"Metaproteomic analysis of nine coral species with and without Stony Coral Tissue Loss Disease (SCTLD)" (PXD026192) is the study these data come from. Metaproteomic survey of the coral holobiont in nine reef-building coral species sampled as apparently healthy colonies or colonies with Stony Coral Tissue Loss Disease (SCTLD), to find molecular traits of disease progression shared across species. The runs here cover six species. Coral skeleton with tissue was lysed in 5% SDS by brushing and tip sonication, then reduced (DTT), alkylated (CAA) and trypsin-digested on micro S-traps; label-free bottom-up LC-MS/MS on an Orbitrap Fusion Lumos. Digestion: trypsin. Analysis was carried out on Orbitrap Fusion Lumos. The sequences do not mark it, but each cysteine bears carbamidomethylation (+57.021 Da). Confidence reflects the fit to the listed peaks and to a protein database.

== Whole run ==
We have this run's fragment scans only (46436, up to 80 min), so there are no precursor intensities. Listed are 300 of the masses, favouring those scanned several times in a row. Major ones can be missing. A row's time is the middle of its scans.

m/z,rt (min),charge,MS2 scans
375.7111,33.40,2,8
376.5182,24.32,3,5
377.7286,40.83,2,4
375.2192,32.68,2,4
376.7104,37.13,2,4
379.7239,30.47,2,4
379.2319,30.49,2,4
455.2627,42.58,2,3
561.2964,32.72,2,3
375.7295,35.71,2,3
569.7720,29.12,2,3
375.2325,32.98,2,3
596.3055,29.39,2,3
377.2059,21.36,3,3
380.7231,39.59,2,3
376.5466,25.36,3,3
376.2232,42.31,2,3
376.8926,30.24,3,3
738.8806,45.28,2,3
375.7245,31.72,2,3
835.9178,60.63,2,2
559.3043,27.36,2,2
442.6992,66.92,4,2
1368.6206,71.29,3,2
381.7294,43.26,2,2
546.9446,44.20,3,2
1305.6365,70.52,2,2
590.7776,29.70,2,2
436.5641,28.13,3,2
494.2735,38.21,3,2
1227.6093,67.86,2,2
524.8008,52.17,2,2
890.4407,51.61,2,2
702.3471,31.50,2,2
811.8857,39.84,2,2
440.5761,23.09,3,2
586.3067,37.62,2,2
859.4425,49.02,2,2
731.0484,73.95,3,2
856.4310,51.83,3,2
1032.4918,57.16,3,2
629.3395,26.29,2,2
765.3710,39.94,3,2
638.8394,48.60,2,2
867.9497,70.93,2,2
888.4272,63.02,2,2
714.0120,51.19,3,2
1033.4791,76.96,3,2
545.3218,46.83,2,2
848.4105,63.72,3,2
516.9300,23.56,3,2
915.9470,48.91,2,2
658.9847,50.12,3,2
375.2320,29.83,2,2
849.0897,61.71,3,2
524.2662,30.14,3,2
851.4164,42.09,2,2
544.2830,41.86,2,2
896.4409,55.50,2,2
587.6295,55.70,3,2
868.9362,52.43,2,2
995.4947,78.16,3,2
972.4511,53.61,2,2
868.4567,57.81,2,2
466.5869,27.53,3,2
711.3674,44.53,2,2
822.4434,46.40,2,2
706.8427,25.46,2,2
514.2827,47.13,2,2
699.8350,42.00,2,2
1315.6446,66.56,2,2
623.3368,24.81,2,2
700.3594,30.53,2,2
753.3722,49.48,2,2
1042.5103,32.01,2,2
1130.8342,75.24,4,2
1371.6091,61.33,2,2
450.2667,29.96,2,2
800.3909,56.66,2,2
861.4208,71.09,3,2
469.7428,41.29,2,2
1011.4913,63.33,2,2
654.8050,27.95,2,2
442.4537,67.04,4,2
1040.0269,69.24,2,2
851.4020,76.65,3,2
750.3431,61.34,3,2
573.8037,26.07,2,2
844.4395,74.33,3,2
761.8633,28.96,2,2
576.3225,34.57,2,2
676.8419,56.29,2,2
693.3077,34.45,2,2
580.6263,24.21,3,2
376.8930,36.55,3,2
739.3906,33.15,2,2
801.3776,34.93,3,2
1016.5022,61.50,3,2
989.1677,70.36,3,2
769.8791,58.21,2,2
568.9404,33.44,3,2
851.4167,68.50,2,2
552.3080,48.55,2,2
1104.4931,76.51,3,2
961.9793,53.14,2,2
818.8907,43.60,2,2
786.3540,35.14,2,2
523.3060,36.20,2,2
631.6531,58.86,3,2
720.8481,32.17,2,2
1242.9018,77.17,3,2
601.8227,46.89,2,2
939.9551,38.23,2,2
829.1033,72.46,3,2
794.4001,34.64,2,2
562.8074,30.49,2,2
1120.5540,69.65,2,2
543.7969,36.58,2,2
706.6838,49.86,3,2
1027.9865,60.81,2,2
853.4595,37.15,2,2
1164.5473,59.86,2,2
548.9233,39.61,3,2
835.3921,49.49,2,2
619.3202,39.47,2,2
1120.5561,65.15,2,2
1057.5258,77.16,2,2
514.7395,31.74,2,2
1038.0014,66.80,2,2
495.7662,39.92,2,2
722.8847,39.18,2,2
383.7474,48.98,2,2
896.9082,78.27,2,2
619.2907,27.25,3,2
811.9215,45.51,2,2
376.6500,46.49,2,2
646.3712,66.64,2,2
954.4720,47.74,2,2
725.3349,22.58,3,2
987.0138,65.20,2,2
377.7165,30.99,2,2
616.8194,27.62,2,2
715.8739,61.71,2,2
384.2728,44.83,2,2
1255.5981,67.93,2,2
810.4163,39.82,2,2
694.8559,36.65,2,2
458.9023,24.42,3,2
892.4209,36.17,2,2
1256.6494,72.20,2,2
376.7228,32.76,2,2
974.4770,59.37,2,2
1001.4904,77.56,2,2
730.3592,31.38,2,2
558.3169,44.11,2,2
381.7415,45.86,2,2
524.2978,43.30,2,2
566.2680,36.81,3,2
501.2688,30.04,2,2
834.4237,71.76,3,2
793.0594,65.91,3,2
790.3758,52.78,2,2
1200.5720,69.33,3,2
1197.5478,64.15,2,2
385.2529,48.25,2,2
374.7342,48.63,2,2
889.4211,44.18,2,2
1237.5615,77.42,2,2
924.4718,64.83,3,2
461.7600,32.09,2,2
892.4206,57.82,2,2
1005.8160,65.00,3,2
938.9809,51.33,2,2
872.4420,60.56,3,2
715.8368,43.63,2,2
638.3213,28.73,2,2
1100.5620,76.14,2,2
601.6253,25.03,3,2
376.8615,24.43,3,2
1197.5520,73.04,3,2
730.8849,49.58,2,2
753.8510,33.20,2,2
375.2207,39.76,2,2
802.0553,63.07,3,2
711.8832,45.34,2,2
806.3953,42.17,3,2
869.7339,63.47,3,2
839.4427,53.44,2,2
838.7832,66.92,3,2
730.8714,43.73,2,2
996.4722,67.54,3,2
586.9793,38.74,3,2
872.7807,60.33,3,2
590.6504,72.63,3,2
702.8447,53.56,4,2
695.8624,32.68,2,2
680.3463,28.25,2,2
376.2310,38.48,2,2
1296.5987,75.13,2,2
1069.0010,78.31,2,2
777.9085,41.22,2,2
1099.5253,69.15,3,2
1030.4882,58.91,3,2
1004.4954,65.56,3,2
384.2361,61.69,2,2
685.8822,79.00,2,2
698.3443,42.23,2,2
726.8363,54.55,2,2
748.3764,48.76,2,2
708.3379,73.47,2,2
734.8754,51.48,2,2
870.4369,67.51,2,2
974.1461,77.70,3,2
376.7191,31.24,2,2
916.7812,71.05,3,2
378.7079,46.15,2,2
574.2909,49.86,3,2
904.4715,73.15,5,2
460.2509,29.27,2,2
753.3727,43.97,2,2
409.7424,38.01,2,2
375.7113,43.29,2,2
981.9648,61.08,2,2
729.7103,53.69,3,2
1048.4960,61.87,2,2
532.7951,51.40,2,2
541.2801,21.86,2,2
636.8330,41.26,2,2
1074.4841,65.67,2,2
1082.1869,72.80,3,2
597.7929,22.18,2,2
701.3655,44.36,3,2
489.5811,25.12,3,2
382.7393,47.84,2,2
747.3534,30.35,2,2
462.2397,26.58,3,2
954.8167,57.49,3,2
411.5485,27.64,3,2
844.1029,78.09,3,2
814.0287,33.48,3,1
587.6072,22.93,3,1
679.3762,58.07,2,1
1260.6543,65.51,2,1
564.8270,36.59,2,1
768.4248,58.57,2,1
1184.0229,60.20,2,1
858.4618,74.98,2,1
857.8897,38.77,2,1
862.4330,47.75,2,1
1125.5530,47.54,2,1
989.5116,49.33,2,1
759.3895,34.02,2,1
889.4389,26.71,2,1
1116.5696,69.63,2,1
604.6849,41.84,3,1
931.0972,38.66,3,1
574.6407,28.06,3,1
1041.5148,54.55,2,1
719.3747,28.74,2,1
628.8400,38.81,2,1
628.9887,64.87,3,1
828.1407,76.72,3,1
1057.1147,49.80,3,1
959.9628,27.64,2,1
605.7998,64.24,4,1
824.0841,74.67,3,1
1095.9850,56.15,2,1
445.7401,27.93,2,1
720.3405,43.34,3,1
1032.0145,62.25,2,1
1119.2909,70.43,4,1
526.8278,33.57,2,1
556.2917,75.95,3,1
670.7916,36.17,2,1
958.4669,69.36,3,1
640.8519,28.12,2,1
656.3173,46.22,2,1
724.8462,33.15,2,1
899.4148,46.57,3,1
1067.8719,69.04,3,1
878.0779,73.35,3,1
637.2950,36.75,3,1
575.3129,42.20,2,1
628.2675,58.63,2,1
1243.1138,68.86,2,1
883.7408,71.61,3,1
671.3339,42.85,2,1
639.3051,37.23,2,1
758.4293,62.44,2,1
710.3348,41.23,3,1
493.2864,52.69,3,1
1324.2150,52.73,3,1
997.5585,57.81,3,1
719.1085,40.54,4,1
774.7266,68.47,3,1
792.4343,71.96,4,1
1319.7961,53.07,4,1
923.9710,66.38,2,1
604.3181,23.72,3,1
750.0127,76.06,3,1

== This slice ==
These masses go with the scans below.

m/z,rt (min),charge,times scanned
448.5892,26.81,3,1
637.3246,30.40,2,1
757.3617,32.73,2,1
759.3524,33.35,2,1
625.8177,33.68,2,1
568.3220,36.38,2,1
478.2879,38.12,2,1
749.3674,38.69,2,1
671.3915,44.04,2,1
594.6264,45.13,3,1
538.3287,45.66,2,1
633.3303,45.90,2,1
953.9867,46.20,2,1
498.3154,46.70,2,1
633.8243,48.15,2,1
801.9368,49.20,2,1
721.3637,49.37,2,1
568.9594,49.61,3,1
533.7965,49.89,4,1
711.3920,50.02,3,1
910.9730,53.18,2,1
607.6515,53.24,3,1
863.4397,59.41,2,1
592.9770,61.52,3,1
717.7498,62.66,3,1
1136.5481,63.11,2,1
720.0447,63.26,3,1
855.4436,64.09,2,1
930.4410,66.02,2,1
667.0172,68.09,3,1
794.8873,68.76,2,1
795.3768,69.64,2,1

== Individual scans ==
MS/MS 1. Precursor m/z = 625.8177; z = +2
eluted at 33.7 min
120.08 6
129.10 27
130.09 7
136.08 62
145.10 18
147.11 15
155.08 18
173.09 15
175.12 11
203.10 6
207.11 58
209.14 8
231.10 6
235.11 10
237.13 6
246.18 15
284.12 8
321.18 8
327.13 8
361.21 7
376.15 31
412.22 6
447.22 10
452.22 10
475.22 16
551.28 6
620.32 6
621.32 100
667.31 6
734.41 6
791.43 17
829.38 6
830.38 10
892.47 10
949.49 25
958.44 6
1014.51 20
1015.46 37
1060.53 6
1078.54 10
Peak identities: 129.10 [y1-H2O], 130.09 [y1-NH3], 136.08 [imm Y], 145.10 [a2], 147.11 [y1], 155.08 [b2-H2O], 173.09 [b2], 203.10 [internal TE-CO], 231.10 [internal TE], 246.18 [y2], 284.12 [b3-H2O], 361.21 [y3], 376.15 [internal PYD], 475.22 [internal PYDV], 621.32 [y5], 734.41 [y6], 791.43 [y7], 892.47 [y8], 949.49 [y9], 1060.53 [y10-H2O], 1078.54 [y10]
Peptide call: ATEGTGIPYDVK (almost certain)
Further peaks fit a co-eluting peptide: AYGGAYDVMSSK/2 at m/z 624.78, with 235.11 [b2], 321.18 [y3], 452.22 [y4], 551.28 [y5], 829.38 [y7]

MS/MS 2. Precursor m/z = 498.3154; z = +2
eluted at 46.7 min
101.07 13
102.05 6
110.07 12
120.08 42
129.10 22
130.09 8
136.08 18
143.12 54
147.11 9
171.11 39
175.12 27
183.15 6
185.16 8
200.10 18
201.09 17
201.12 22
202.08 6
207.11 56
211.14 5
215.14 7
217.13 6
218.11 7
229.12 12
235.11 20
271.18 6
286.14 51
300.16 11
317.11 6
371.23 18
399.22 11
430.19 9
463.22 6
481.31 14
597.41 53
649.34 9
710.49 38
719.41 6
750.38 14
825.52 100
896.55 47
Peak identities: 143.12 [a2], 171.11 [b2], 175.12 [y1], 183.15 [internal PI-CO], 201.12 [internal DI-CO], 211.14 [internal PI], 229.12 [internal DI], 271.18 [y2-NH3], 286.14 [b3], 300.16 [internal ADI], 371.23 [a4], 399.22 [b4], 481.31 [y4-NH3], 597.41 [y5], 710.49 [y6], 825.52 [y7], 896.55 [y8]
Peptide call: VADIVPILR (almost certain)

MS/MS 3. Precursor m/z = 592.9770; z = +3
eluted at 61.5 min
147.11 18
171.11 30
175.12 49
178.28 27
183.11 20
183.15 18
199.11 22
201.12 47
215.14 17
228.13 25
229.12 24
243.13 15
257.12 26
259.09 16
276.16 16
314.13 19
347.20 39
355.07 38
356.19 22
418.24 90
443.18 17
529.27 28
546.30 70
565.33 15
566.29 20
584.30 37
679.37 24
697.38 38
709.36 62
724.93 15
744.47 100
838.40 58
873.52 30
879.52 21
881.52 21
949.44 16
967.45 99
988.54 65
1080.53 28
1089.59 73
Peak identities: 175.12 [y1], 201.12 [internal VE-CO], 215.14 [internal IE-CO], 228.13 [b2], 229.12 [internal VE], 243.13 [internal IE], 259.09 [internal EE], 276.16 [y2], 347.20 [y3], 418.24 [y4], 529.27 [y5-NH3], 546.30 [y5], 566.29 [b5-H2O], 584.30 [b5], 679.37 [b6-H2O], 697.38 [b6], 709.36 [y6], 838.40 [y7], 949.44 [y8-H2O], 967.45 [y8], 1080.53 [y9]
Peptide call: QVVEQLIEEYQAATR (almost certain)

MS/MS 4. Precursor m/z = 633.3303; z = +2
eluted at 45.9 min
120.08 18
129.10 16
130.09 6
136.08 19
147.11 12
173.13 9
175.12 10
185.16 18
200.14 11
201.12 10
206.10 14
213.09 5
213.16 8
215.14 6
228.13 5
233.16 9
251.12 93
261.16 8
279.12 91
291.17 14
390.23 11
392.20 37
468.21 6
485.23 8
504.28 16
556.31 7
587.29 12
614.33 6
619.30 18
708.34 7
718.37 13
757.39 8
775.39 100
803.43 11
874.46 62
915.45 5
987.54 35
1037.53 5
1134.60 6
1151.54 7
Peak identities: 120.08 [imm F], 129.10 [y1-H2O], 130.09 [y1-NH3], 147.11 [y1], 185.16 [internal LV-CO], 213.16 [internal LV], 233.16 [internal FL-CO], 251.12 [a2], 261.16 [internal FL], 279.12 [b2], 291.17 [y3], 390.23 [y4], 392.20 [b3], 504.28 [y5], 619.30 [y6], 718.37 [y7], 775.39 [y8], 874.46 [y9], 987.54 [y10], 1134.60 [y11]
Peptide call: MFLVGVDNVGSK (almost certain)

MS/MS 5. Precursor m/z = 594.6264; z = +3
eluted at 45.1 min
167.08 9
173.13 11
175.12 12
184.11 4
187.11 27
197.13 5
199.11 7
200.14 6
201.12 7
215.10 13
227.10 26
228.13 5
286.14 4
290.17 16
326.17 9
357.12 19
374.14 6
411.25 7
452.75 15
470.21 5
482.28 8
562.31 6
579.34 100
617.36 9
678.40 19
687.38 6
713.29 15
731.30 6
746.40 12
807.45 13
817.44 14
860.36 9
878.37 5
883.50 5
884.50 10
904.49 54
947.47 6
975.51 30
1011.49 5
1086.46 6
Peak identities: 175.12 [y1], 197.13 [internal VP], 199.11 [internal PE-CO], 200.14 [internal NL-CO], 227.10 [internal PE], 228.13 [internal NL], 290.17 [y5²⁺], 326.17 [internal PEV], 357.12 [b3-NH3], 411.25 [y3], 452.75 [y8²⁺], 470.21 [b4-NH3], 482.28 [y4], 562.31 [y5-NH3], 579.34 [y5], 678.40 [y6], 713.29 [b6-H2O], 731.30 [b6], 807.45 [y7], 860.36 [b7-H2O], 878.37 [b7], 1086.46 [b9-H2O]
Peptide call: QMNLEDFPEVPAHVR (almost certain)
Further peaks fit a co-eluting peptide: DVASAESLLER/2 at m/z 595.31, with 215.10 [b2], 286.14 [b3], 617.36 [y5], 746.40 [y6], 817.44 [y7], 975.51 [y9]

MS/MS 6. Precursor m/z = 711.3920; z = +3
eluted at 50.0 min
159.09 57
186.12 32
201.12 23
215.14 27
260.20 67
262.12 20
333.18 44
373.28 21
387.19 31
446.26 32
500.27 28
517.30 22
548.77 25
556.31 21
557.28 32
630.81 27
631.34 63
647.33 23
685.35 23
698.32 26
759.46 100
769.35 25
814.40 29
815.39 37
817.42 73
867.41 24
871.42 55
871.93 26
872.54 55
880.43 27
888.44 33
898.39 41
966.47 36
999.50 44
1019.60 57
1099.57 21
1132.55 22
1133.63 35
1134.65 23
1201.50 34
Peak identities: 186.12 [b2], 260.20 [y2], 373.28 [y3], 500.27 [b9²⁺], 548.77 [b10-H2O²⁺], 556.31 [b5], 685.35 [b6], 814.40 [b7], 815.39 [b15-NH3²⁺], 871.42 [b8], 871.93 [b16-NH3²⁺], 880.43 [b16²⁺], 999.50 [b9]
Peptide call: KGQLEEEGKDFLGNTLIIK (highly likely)

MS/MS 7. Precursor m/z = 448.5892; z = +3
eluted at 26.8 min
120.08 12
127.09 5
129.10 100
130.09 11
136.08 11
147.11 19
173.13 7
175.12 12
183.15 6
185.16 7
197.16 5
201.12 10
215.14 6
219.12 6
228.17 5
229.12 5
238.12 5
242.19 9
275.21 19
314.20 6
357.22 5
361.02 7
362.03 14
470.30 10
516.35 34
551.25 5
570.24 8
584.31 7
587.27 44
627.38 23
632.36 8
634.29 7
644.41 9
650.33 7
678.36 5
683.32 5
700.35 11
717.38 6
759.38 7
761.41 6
Peak identities: 129.10 [y1-H2O], 130.09 [y1-NH3], 147.11 [y1], 201.12 [internal VE-CO], 228.17 [b2], 229.12 [internal VE], 242.19 [internal LK], 275.21 [y2], 314.20 [y6-NH3²⁺], 357.22 [b3], 516.35 [y5], 570.24 [b5-NH3], 587.27 [b5], 627.38 [y6-NH3], 644.41 [y6], 683.32 [b6-NH3], 700.35 [b6]
Peptide call: KVEDDIQGALKK (almost certain)

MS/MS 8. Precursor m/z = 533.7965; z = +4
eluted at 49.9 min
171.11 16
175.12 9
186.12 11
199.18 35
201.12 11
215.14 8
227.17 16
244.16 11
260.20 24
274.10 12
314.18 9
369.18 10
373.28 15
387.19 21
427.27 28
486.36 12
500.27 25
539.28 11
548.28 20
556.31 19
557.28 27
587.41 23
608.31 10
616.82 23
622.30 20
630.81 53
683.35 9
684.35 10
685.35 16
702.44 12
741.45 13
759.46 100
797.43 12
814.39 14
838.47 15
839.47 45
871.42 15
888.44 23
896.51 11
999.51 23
Same neutral mass as scan 6, at another charge and at about the same time. The peaks in common include that scan's b2, b5, b6, b7, b8, b9, y2 and y3.
Peak identities: 186.12 [b2], 260.20 [y2], 314.18 [b3], 373.28 [y3], 427.27 [b4], 486.36 [y4], 539.28 [b5-NH3], 556.31 [b5], 587.41 [y5], 622.30 [b11-H2O²⁺], 685.35 [b6], 741.45 [y7-NH3], 814.39 [b7], 871.42 [b8], 999.51 [b9]
Peptide call: KGQLEEEGKDFLGNTLIIK (almost certain)

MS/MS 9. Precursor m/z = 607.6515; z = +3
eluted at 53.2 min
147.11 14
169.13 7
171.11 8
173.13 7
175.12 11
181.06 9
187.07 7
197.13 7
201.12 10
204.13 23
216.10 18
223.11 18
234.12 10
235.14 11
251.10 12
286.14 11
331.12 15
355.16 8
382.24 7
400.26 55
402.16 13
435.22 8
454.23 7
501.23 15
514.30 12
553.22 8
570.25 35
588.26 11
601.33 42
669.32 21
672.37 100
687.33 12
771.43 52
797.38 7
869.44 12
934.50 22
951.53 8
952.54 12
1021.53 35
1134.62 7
Peak identities: 147.11 [y1], 169.13 [internal PV-CO], 171.11 [internal AV], 173.13 [internal IS-CO], 187.07 [internal DA], 197.13 [internal PV], 201.12 [internal IS], 204.13 [y2], 216.10 [b2], 223.11 [internal SY-CO], 251.10 [internal SY], 286.14 [internal DAV], 331.12 [b3], 382.24 [y4-H2O], 400.26 [y4], 402.16 [b4], 501.23 [b5], 514.30 [y5], 570.25 [b6-H2O], 588.26 [b6], 601.33 [y6], 669.32 [b7-H2O], 672.37 [y7], 687.33 [b7], 771.43 [y8], 869.44 [b9-H2O], 934.50 [y9], 1021.53 [y10], 1134.62 [y11]
Peptide call: SQDAVSVISYVASNPVGK (almost certain)

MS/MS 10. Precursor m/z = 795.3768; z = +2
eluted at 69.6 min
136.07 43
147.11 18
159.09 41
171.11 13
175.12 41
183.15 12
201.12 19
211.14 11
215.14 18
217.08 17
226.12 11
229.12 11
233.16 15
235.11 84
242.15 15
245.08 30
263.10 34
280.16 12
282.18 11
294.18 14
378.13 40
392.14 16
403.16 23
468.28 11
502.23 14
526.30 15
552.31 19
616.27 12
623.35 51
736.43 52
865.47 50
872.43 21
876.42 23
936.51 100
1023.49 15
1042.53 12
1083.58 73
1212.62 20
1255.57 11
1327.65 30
Peak identities: 136.07 [imm Y], 175.12 [y1], 217.08 [internal N(deam)E-CO], 235.11 [a2], 245.08 [internal N(deam)E], 263.10 [b2], 378.13 [b3], 392.14 [internal FN(deam)E], 552.31 [y4], 623.35 [y5], 736.43 [y6], 865.47 [y7], 936.51 [y8], 1083.58 [y9], 1212.62 [y10], 1327.65 [y11]
Peptide call: DFN(deam)EFAELATYIR (almost certain)

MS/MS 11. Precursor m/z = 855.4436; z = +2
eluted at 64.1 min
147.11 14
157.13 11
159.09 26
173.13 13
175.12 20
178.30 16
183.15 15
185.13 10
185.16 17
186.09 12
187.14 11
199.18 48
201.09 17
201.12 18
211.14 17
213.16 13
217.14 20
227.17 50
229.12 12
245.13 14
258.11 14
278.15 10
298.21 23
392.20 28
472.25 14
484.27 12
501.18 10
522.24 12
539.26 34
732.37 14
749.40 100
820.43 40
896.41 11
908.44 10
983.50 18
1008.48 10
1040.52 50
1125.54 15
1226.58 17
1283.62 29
Peak identities: 147.11 [y1], 157.13 [internal LA-CO], 159.09 [imm W], 183.15 [internal PL-CO], 185.13 [internal LA], 199.18 [a2], 201.09 [internal AE], 211.14 [internal PL], 227.17 [b2], 258.11 [internal AEG], 278.15 [y2], 298.21 [b3], 392.20 [y3], 472.25 [internal PLFN], 484.27 [b5], 522.24 [y4-NH3], 539.26 [y4], 732.37 [y6-NH3], 749.40 [y6], 820.43 [y7], 983.50 [y8], 1040.52 [y9], 1283.62 [y11]
Peptide call: LLAEGWGYAPLFNMK (almost certain)

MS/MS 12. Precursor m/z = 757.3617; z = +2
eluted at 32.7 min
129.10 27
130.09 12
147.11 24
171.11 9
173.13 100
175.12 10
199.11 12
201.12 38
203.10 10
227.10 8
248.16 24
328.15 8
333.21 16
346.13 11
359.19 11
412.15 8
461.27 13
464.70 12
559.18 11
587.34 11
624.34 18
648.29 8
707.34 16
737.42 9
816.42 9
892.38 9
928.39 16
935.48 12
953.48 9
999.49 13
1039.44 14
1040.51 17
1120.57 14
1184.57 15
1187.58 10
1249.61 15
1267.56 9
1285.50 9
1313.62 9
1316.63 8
Peak identities: 129.10 [y1-H2O], 130.09 [y1-NH3], 147.11 [y1], 173.13 [a2], 201.12 [b2], 333.21 [y3], 461.27 [y4], 624.34 [y5], 648.29 [y11-H2O²⁺], 737.42 [y6], 999.49 [y8], 1120.57 [y10-CH4SO], 1184.57 [y10], 1249.61 [y11-CH4SO], 1313.62 [y11]
Peptide call: TVEGQDM(ox)LYQSVK (almost certain)

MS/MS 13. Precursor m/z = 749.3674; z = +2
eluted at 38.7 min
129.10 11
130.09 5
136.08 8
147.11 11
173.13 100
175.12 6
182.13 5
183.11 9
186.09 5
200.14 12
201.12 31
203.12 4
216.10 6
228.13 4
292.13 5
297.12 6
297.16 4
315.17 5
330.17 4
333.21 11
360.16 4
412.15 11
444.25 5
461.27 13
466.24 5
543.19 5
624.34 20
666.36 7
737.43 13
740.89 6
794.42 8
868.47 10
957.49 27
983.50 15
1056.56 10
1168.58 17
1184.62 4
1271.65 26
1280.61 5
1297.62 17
Relative to scan 12, the neutral mass is about 15.99 Da lighter. Shared peaks include scan 12's b2, y1, y3, y4, y5 and y6. Shifted by that mass: that scan's y8 to 983.50, y10 to 1168.58, y11 to 1297.62.
Peak identities: 129.10 [y1-H2O], 130.09 [y1-NH3], 136.08 [imm Y], 147.11 [y1], 173.13 [a2], 183.11 [b2-H2O], 186.09 [internal GQ], 201.12 [b2], 216.10 [internal QS], 292.13 [internal YQ], 297.16 [internal QSV-H2O], 315.17 [internal QSV], 330.17 [b3], 333.21 [y3], 360.16 [internal DML], 444.25 [y4-NH3], 461.27 [y4], 624.34 [y5], 737.43 [y6], 868.47 [y7], 983.50 [y8], 1168.58 [y10], 1280.61 [y11-NH3], 1297.62 [y11]
Peptide call: TVEGQDMLYQSVK (almost certain)

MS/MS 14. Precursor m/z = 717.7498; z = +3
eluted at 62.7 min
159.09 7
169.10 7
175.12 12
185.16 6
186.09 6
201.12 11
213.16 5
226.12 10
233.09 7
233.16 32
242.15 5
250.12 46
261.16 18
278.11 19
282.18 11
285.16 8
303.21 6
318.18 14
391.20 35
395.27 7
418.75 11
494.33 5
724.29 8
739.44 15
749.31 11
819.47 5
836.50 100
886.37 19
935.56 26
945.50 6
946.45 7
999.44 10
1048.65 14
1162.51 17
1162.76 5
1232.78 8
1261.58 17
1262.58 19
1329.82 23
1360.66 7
Peak identities: 169.10 [internal PA], 175.12 [y1], 185.16 [internal LV-CO], 186.09 [internal AN], 213.16 [internal LV], 250.12 [a2], 278.11 [b2], 282.18 [internal PAL], 285.16 [internal VAN], 303.21 [y2], 391.20 [b3], 395.27 [internal PALI], 418.75 [y7²⁺], 494.33 [internal PALIV], 739.44 [y6], 819.47 [y7-NH3], 836.50 [y7], 935.56 [y8], 1048.65 [y9], 1232.78 [y11], 1329.82 [y12]
Peptide call: NYLVANFPALIVPPLPEKR (almost certain)

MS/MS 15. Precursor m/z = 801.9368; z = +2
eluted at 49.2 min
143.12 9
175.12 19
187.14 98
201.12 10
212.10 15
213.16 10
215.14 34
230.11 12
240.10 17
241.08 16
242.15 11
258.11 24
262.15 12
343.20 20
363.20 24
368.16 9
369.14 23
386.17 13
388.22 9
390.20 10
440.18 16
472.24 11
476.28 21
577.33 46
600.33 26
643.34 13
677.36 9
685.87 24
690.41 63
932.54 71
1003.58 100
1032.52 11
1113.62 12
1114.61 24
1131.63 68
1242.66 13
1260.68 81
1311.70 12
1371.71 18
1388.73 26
Peak identities: 175.12 [y1], 187.14 [a2], 215.14 [b2], 230.11 [internal QE-CO], 240.10 [internal QE-H2O], 242.15 [internal LQ], 258.11 [internal QE], 262.15 [y2], 343.20 [b3], 363.20 [y3], 368.16 [internal QEQ-H2O], 386.17 [internal QEQ], 472.24 [b4], 476.28 [y4], 577.33 [y5], 685.87 [y12-H2O²⁺], 690.41 [y6], 932.54 [y8], 1003.58 [y9], 1113.62 [y10-H2O], 1114.61 [y10-NH3], 1131.63 [y10], 1242.66 [y11-H2O], 1260.68 [y11], 1371.71 [y12-NH3], 1388.73 [y12]
Peptide call: TLQEQAEILTLTSR (almost certain)

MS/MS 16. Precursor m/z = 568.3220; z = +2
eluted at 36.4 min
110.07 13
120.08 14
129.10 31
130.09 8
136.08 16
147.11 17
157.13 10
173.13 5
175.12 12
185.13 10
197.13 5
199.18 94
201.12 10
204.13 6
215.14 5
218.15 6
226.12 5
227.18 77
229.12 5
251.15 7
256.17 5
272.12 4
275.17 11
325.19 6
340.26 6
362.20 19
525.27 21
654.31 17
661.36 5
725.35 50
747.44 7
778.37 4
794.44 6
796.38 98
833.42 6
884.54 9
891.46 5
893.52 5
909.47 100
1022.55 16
Peak identities: 129.10 [y1-H2O], 130.09 [y1-NH3], 136.08 [imm Y], 147.11 [y1], 157.13 [internal IA-CO], 185.13 [internal IA], 199.18 [a2], 201.12 [y2-NH3], 218.15 [y2], 227.18 [b2], 256.17 [internal IAA], 272.12 [internal AAE], 275.17 [y3], 340.26 [b3], 362.20 [y4], 525.27 [y5], 654.31 [y6], 725.35 [y7], 778.37 [y8-H2O], 796.38 [y8], 891.46 [y9-H2O], 909.47 [y9], 1022.55 [y10]
Peptide call: ILIAAEYSGAK (almost certain)

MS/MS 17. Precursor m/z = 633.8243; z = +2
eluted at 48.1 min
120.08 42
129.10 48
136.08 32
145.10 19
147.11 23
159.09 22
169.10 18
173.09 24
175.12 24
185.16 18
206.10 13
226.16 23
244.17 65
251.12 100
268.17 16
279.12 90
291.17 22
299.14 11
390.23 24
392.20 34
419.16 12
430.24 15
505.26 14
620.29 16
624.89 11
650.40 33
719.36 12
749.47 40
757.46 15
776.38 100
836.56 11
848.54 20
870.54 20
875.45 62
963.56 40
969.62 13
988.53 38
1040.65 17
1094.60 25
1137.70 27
Compared with scan 4, this peptide measures about 0.99 Da heavier. Recurring here: that scan's b2, b3, y1, y3 and y4. Shifted by that mass: scan 4's y5 to 505.26, y6 to 620.29, y7 to 719.36, y8 to 776.38, y9 to 875.45.
Peak identities: 120.08 [imm F], 129.10 [y1-H2O], 147.11 [y1], 251.12 [a2], 279.12 [b2], 291.17 [y3], 390.23 [y4], 392.20 [b3], 505.26 [y5], 620.29 [y6], 719.36 [y7], 776.38 [y8], 875.45 [y9], 988.53 [y10]
Peptide call: MFLVGVDN(deam)VGSK (almost certain)

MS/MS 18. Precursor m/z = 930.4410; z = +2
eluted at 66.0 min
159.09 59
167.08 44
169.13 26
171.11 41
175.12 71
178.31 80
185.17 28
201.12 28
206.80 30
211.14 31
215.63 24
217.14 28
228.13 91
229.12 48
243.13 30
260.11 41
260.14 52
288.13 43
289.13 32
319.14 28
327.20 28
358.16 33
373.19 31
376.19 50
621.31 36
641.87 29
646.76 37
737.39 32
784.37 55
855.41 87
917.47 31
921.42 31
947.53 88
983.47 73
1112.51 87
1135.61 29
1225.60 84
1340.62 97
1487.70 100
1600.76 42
Peak identities: 175.12 [y1], 201.12 [internal DL-CO], 229.12 [internal DL], 243.13 [internal LE], 260.11 [b2], 358.16 [internal DLE], 373.19 [b3], 376.19 [internal LFD], 621.31 [y5], 784.37 [y6], 855.41 [y7], 983.47 [y8], 1112.51 [y9], 1225.60 [y10], 1340.62 [y11], 1487.70 [y12], 1600.76 [y13]
Peptide call: QMLFDLEQAYNAFNR (almost certain)

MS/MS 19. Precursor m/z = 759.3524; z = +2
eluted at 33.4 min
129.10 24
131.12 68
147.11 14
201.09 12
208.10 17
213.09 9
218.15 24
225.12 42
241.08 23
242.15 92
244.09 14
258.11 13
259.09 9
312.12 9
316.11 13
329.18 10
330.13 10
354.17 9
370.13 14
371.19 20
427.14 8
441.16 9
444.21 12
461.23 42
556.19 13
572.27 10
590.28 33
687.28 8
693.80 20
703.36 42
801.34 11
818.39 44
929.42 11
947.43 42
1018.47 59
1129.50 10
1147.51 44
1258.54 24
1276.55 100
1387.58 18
Peak identities: 129.10 [y1-H2O], 147.11 [y1], 201.09 [internal EA], 218.15 [y2], 225.12 [b2-NH3], 241.08 [internal EE-H2O], 242.15 [b2], 244.09 [internal EN], 258.11 [internal QE], 259.09 [internal EE], 312.12 [internal EEA-H2O], 316.11 [internal AED], 329.18 [y3-H2O], 330.13 [internal EEA], 354.17 [b3-NH3], 371.19 [b3], 444.21 [y4-NH3], 461.23 [y4], 572.27 [y5-H2O], 590.28 [y5], 693.80 [y12-H2O²⁺], 703.36 [y6], 818.39 [y7], 929.42 [y8-H2O], 947.43 [y8], 1018.47 [y9], 1129.50 [y10-H2O], 1147.51 [y10], 1258.54 [y11-H2O], 1276.55 [y11], 1387.58 [y12-NH3]
Peptide call: LQEEAEDLENEAK (almost certain)

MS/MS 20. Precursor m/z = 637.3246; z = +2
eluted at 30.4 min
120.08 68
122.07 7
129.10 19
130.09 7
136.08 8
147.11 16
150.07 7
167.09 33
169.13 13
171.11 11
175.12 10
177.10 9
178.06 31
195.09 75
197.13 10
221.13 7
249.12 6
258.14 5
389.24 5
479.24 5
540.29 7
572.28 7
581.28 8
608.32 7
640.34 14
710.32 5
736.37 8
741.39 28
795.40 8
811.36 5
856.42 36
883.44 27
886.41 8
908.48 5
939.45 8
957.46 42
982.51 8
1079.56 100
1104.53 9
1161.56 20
Peak identities: 120.08 [imm F], 167.09 [a2], 169.13 [internal PV-CO], 175.12 [y1], 195.09 [b2], 197.13 [internal PV], 540.29 [y9²⁺], 608.32 [y5], 736.37 [y6], 883.44 [y7], 982.51 [y8], 1079.56 [y9]
Peptide call: GHPVFQTQFGR (almost certain)

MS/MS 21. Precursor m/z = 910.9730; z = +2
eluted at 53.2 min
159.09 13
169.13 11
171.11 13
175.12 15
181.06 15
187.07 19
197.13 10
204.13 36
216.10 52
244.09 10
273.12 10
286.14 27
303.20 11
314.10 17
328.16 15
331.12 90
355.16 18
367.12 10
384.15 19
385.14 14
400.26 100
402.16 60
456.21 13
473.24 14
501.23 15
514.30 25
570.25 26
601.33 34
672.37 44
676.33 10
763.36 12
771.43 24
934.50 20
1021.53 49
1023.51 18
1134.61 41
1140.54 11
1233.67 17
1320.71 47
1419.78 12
The same neutral mass as scan 9, at another charge and at about the same time. Recurring here: that scan's y4, y5, y6, y7, y8, y9, y10 and y11.
Peak identities: 169.13 [internal PV-CO], 171.11 [internal AV], 187.07 [internal DA], 197.13 [internal PV], 204.13 [y2], 216.10 [b2], 244.09 [internal QD], 273.12 [internal ASN], 286.14 [internal DAV], 303.20 [y3], 314.10 [b3-NH3], 331.12 [b3], 384.15 [b4-H2O], 385.14 [b4-NH3], 400.26 [y4], 402.16 [b4], 473.24 [a5], 501.23 [b5], 514.30 [y5], 570.25 [b6-H2O], 601.33 [y6], 672.37 [y7], 771.43 [y8], 934.50 [y9], 1021.53 [y10], 1134.61 [y11], 1233.67 [y12], 1320.71 [y13], 1419.78 [y14]
Peptide call: SQDAVSVISYVASNPVGK (almost certain)

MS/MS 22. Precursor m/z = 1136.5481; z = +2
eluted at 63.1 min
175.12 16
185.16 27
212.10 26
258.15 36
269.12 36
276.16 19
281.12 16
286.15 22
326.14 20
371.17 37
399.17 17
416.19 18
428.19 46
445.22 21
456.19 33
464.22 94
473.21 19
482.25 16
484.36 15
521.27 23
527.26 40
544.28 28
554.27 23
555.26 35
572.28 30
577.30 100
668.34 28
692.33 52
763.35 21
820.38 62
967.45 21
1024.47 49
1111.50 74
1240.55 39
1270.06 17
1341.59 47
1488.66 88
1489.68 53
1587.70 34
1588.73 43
Peak identities: 185.16 [a2], 212.10 [internal PN], 258.15 [y2-H2O], 269.12 [internal GPN], 276.16 [y2], 326.14 [internal GPNG], 416.19 [internal PNGF], 464.22 [y4], 521.27 [b6-NH3], 577.30 [y5], 668.34 [b7-NH3], 692.33 [y6], 763.35 [y7], 820.38 [y8], 967.45 [y9], 1024.47 [y10], 1111.50 [y11], 1240.55 [y12], 1341.59 [y13], 1488.66 [y14]
Peptide call: LVGPNGFVFTESGFGADIGMEK (almost certain)

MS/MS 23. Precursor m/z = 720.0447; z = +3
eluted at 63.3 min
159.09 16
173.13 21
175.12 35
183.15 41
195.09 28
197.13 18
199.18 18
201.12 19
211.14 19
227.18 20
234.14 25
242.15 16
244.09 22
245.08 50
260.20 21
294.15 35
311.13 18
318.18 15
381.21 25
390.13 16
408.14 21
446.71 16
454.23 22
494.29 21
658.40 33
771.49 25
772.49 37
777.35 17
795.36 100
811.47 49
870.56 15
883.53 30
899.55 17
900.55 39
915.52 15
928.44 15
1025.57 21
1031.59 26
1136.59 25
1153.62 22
Peak identities: 195.09 [b2], 234.14 [y2], 294.15 [b3], 318.18 [internal GFL], 381.21 [y3], 446.71 [b9²⁺], 454.23 [internal PIQD], 494.29 [y4], 777.35 [b8-H2O], 795.36 [b8], 811.47 [y7], 1025.57 [y9], 1136.59 [y10-NH3], 1153.62 [y10]
Peptide call: GHVLSDGEPIQDVGFLLFSK (almost certain)

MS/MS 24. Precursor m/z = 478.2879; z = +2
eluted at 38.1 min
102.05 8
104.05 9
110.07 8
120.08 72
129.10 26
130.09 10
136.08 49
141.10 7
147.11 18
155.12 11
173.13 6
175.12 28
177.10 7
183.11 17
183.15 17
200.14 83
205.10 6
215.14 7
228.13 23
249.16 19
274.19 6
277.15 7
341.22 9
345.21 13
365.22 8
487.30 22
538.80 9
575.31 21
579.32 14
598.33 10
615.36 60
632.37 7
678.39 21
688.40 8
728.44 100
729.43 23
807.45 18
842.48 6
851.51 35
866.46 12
Peak identities: 175.12 [y1], 200.14 [a2], 228.13 [b2], 274.19 [y2], 341.22 [b3], 487.30 [y4], 598.33 [y5-NH3], 615.36 [y5], 728.44 [y6]
Peptide call: NLLQNVVR (highly likely)

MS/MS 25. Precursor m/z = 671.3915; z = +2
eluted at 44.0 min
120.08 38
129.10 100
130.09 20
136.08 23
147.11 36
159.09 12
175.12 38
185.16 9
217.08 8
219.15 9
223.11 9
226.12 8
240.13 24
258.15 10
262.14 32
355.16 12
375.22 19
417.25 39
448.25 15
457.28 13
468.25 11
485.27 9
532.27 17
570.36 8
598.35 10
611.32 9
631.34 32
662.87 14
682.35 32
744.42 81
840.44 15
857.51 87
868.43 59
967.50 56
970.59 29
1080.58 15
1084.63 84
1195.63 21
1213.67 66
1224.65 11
Peak identities: 175.12 [y1], 240.13 [b2-H2O], 258.15 [b2], 355.16 [b3-NH3], 417.25 [y3], 457.28 [a4], 468.25 [b4-NH3], 485.27 [b4], 532.27 [y4], 570.36 [a5], 598.35 [b5], 631.34 [y5], 662.87 [parent-NH3²⁺], 744.42 [y6], 857.51 [y7], 970.59 [y8], 1084.63 [y9], 1213.67 [y10]
Peptide call: KENLLLVDLER (almost certain)

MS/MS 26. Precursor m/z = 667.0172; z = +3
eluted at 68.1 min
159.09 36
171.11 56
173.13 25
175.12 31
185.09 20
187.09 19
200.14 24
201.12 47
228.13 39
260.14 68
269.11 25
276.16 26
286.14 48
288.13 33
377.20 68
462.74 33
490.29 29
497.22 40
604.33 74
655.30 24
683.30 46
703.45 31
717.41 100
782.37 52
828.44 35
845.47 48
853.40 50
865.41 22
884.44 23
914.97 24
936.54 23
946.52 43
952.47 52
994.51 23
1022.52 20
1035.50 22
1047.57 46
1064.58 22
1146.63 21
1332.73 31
Peak identities: 159.09 [imm W], 171.11 [b2], 173.13 [internal VT-CO], 200.14 [internal LN-CO], 201.12 [internal VT], 228.13 [internal LN], 269.11 [internal MH], 276.16 [y2], 286.14 [b3], 377.20 [y3], 490.29 [y4], 497.22 [internal DLMH], 604.33 [y5], 717.41 [y6], 828.44 [y7-NH3], 845.47 [y7], 853.40 [b7], 914.97 [y15²⁺], 946.52 [y8], 952.47 [b8], 1035.50 [b9-H2O], 1047.57 [y9], 1146.63 [y10], 1332.73 [y11]
Peptide call: GLDLMHWVTTQLNITEK (almost certain)

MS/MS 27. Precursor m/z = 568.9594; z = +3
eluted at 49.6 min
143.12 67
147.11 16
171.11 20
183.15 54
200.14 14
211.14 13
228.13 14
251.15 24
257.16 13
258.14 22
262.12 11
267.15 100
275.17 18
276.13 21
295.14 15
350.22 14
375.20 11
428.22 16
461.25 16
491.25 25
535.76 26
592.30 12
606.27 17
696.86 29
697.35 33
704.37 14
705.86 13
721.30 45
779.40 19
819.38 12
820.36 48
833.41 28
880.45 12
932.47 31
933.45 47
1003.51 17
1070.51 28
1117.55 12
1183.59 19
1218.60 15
Peak identities: 143.12 [a2], 147.11 [y1], 171.11 [b2], 258.14 [a3], 428.22 [y4], 704.37 [y6], 833.41 [y7], 932.47 [y8], 1003.51 [y9]
Peptide call: GLDSIVDAVEYLHSGK as its M+2 isotope (highly likely)

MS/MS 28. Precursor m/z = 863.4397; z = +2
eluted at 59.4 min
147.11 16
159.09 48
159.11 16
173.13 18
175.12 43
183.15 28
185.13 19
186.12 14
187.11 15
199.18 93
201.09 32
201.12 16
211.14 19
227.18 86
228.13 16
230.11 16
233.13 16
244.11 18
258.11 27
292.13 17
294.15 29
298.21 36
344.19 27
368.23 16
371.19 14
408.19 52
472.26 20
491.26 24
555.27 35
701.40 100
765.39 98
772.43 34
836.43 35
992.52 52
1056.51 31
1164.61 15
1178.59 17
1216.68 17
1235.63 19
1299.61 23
Compared with scan 11, this peptide measures about 15.99 Da heavier. The peaks in common include that scan's b2, b3 and y1. Moved by the same mass: scan 11's y2 to 294.15, y3 to 408.19, y6 to 765.39, y7 to 836.43, y9 to 1056.51.
Peak identities: 147.11 [y1], 159.09 [imm W], 183.15 [internal PL-CO], 185.13 [internal LA], 199.18 [a2], 201.09 [internal AE], 211.14 [internal PL], 227.18 [b2], 244.11 [internal GW], 258.11 [internal AEG], 292.13 [internal GYA], 294.15 [y2], 298.21 [b3], 344.19 [y3-CH4SO], 371.19 [internal LAEG], 408.19 [y3], 472.26 [internal PLFN], 491.26 [y4-CH4SO], 701.40 [y6-CH4SO], 765.39 [y6], 772.43 [y7-CH4SO], 836.43 [y7], 992.52 [y9-CH4SO], 1056.51 [y9], 1235.63 [y11-CH4SO], 1299.61 [y11]
Peptide call: LLAEGWGYAPLFNM(ox)K (almost certain)

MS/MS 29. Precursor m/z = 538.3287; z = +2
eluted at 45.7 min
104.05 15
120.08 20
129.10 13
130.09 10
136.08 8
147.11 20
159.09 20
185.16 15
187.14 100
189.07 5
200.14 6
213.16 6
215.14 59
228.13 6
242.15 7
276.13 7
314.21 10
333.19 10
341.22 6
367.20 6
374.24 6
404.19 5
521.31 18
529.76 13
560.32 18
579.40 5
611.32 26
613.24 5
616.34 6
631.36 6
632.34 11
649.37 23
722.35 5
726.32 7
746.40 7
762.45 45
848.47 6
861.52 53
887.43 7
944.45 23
Peak identities: 120.08 [imm F], 129.10 [y1-H2O], 130.09 [y1-NH3], 147.11 [y1], 185.16 [internal LV-CO], 187.14 [a2], 200.14 [internal QV-CO], 213.16 [internal LV], 215.14 [b2], 228.13 [internal QV], 242.15 [internal IQ], 276.13 [internal QF], 314.21 [b3], 341.22 [internal VIQ], 374.24 [y3], 404.19 [internal QFQ], 521.31 [y4], 632.34 [y5-NH3], 649.37 [y5], 762.45 [y6], 861.52 [y7]
Peptide call: TLVIQFQVK (almost certain)
Further peaks fit a co-eluting peptide: MGFEPFGYK/2 at m/z 538.25, with 189.07 [b2], 367.20 [y3], 611.32 [y5], 887.43 [y7], 944.45 [y8]

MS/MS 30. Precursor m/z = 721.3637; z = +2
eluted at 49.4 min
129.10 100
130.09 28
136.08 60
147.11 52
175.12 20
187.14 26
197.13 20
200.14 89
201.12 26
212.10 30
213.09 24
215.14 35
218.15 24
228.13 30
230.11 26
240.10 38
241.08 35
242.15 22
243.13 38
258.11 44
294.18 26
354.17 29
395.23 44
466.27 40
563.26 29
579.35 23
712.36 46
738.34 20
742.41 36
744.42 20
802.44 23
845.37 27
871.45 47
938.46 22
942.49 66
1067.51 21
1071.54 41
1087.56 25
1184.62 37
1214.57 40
Peak identities: 129.10 [y1-H2O], 130.09 [y1-NH3], 136.08 [imm Y], 147.11 [y1], 215.14 [internal EL-CO], 230.11 [a2], 240.10 [b2-H2O], 241.08 [b2-NH3], 243.13 [internal EL], 258.11 [b2], 294.18 [y2], 354.17 [b3-NH3], 395.23 [y3], 466.27 [y4], 579.35 [y5], 712.36 [parent-H2O²⁺], 742.41 [y6], 845.37 [b7-H2O], 871.45 [y7], 942.49 [y8], 1071.54 [y9], 1184.62 [y10]
Peptide call: QELEAEYLATFK (almost certain)

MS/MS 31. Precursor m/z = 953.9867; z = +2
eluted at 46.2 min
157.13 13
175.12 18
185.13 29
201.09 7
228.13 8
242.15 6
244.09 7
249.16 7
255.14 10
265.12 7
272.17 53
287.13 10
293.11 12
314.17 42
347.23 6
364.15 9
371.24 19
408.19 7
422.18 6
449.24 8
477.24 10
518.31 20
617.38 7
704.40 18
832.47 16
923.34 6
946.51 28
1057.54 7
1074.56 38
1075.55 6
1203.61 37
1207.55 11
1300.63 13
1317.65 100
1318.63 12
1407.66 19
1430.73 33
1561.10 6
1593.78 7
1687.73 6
Peak identities: 157.13 [a2], 175.12 [y1], 185.13 [b2], 201.09 [internal AE], 228.13 [internal IN], 244.09 [internal NE], 255.14 [y2-NH3], 265.12 [internal EY-CO], 272.17 [y2], 293.11 [internal EY], 314.17 [b3], 364.15 [internal AEY], 371.24 [y3], 449.24 [a4], 477.24 [b4], 518.31 [y4], 617.38 [y5], 704.40 [y6], 832.47 [y7], 946.51 [y8], 1057.54 [y9-NH3], 1074.56 [y9], 1203.61 [y10], 1300.63 [y11-NH3], 1317.65 [y11], 1430.73 [y12], 1593.78 [y13]
Peptide call: LAEYINEQNQSVFVPR (almost certain)

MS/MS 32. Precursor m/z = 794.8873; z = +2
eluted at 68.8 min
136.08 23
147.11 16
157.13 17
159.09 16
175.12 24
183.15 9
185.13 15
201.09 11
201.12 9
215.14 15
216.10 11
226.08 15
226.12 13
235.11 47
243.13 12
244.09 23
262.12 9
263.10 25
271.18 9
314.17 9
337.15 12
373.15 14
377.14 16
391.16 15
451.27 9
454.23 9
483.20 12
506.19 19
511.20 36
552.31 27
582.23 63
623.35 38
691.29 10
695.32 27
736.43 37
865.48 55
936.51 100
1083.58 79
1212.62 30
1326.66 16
Against scan 10, this peptide measures about 0.98 Da lighter. Shared peaks include that scan's y1, y4, y5, y6, y7, y8, y9 and y10. Moved by the same mass: that scan's b3 to 377.14, y11 to 1326.66.
Peak identities: 136.08 [imm Y], 157.13 [internal LA-CO], 175.12 [y1], 185.13 [internal LA], 201.09 [internal AE], 215.14 [internal EL-CO], 216.10 [internal NE-CO], 226.08 [internal NE-H2O], 235.11 [a2], 243.13 [internal EL], 244.09 [internal NE], 262.12 [internal FN], 263.10 [b2], 271.18 [y2-NH3], 314.17 [internal AEL], 377.14 [b3], 391.16 [internal FNE], 451.27 [y3], 506.19 [b4], 552.31 [y4], 623.35 [y5], 736.43 [y6], 865.48 [y7], 936.51 [y8], 1083.58 [y9], 1212.62 [y10], 1326.66 [y11]
Peptide call: DFNEFAELATYIR (almost certain)

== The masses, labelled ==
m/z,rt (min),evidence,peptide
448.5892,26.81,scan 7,KVEDDIQGALKK
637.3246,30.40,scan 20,GHPVFQTQFGR
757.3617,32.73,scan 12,TVEGQDM(ox)LYQSVK
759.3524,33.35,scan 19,LQEEAEDLENEAK
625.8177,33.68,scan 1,ATEGTGIPYDVK
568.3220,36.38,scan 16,ILIAAEYSGAK
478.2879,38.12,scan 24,NLLQNVVR
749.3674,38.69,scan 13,TVEGQDMLYQSVK
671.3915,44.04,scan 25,KENLLLVDLER
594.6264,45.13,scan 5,QMNLEDFPEVPAHVR
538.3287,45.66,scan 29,TLVIQFQVK
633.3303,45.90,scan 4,MFLVGVDNVGSK
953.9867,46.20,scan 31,LAEYINEQNQSVFVPR
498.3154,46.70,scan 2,VADIVPILR
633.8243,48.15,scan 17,MFLVGVDN(deam)VGSK
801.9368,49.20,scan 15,TLQEQAEILTLTSR
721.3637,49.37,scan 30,QELEAEYLATFK
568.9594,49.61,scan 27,GLDSIVDAVEYLHSGK as its M+2 isotope
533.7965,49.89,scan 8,KGQLEEEGKDFLGNTLIIK
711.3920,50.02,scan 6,KGQLEEEGKDFLGNTLIIK
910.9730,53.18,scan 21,SQDAVSVISYVASNPVGK
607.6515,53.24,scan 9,SQDAVSVISYVASNPVGK
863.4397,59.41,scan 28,LLAEGWGYAPLFNM(ox)K
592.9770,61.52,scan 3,QVVEQLIEEYQAATR
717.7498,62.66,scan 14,NYLVANFPALIVPPLPEKR
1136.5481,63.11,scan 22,LVGPNGFVFTESGFGADIGMEK
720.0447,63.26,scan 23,GHVLSDGEPIQDVGFLLFSK
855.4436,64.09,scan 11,LLAEGWGYAPLFNMK
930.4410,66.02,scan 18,QMLFDLEQAYNAFNR
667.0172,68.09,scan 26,GLDLMHWVTTQLNITEK
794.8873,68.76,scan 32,DFNEFAELATYIR
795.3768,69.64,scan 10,DFN(deam)EFAELATYIR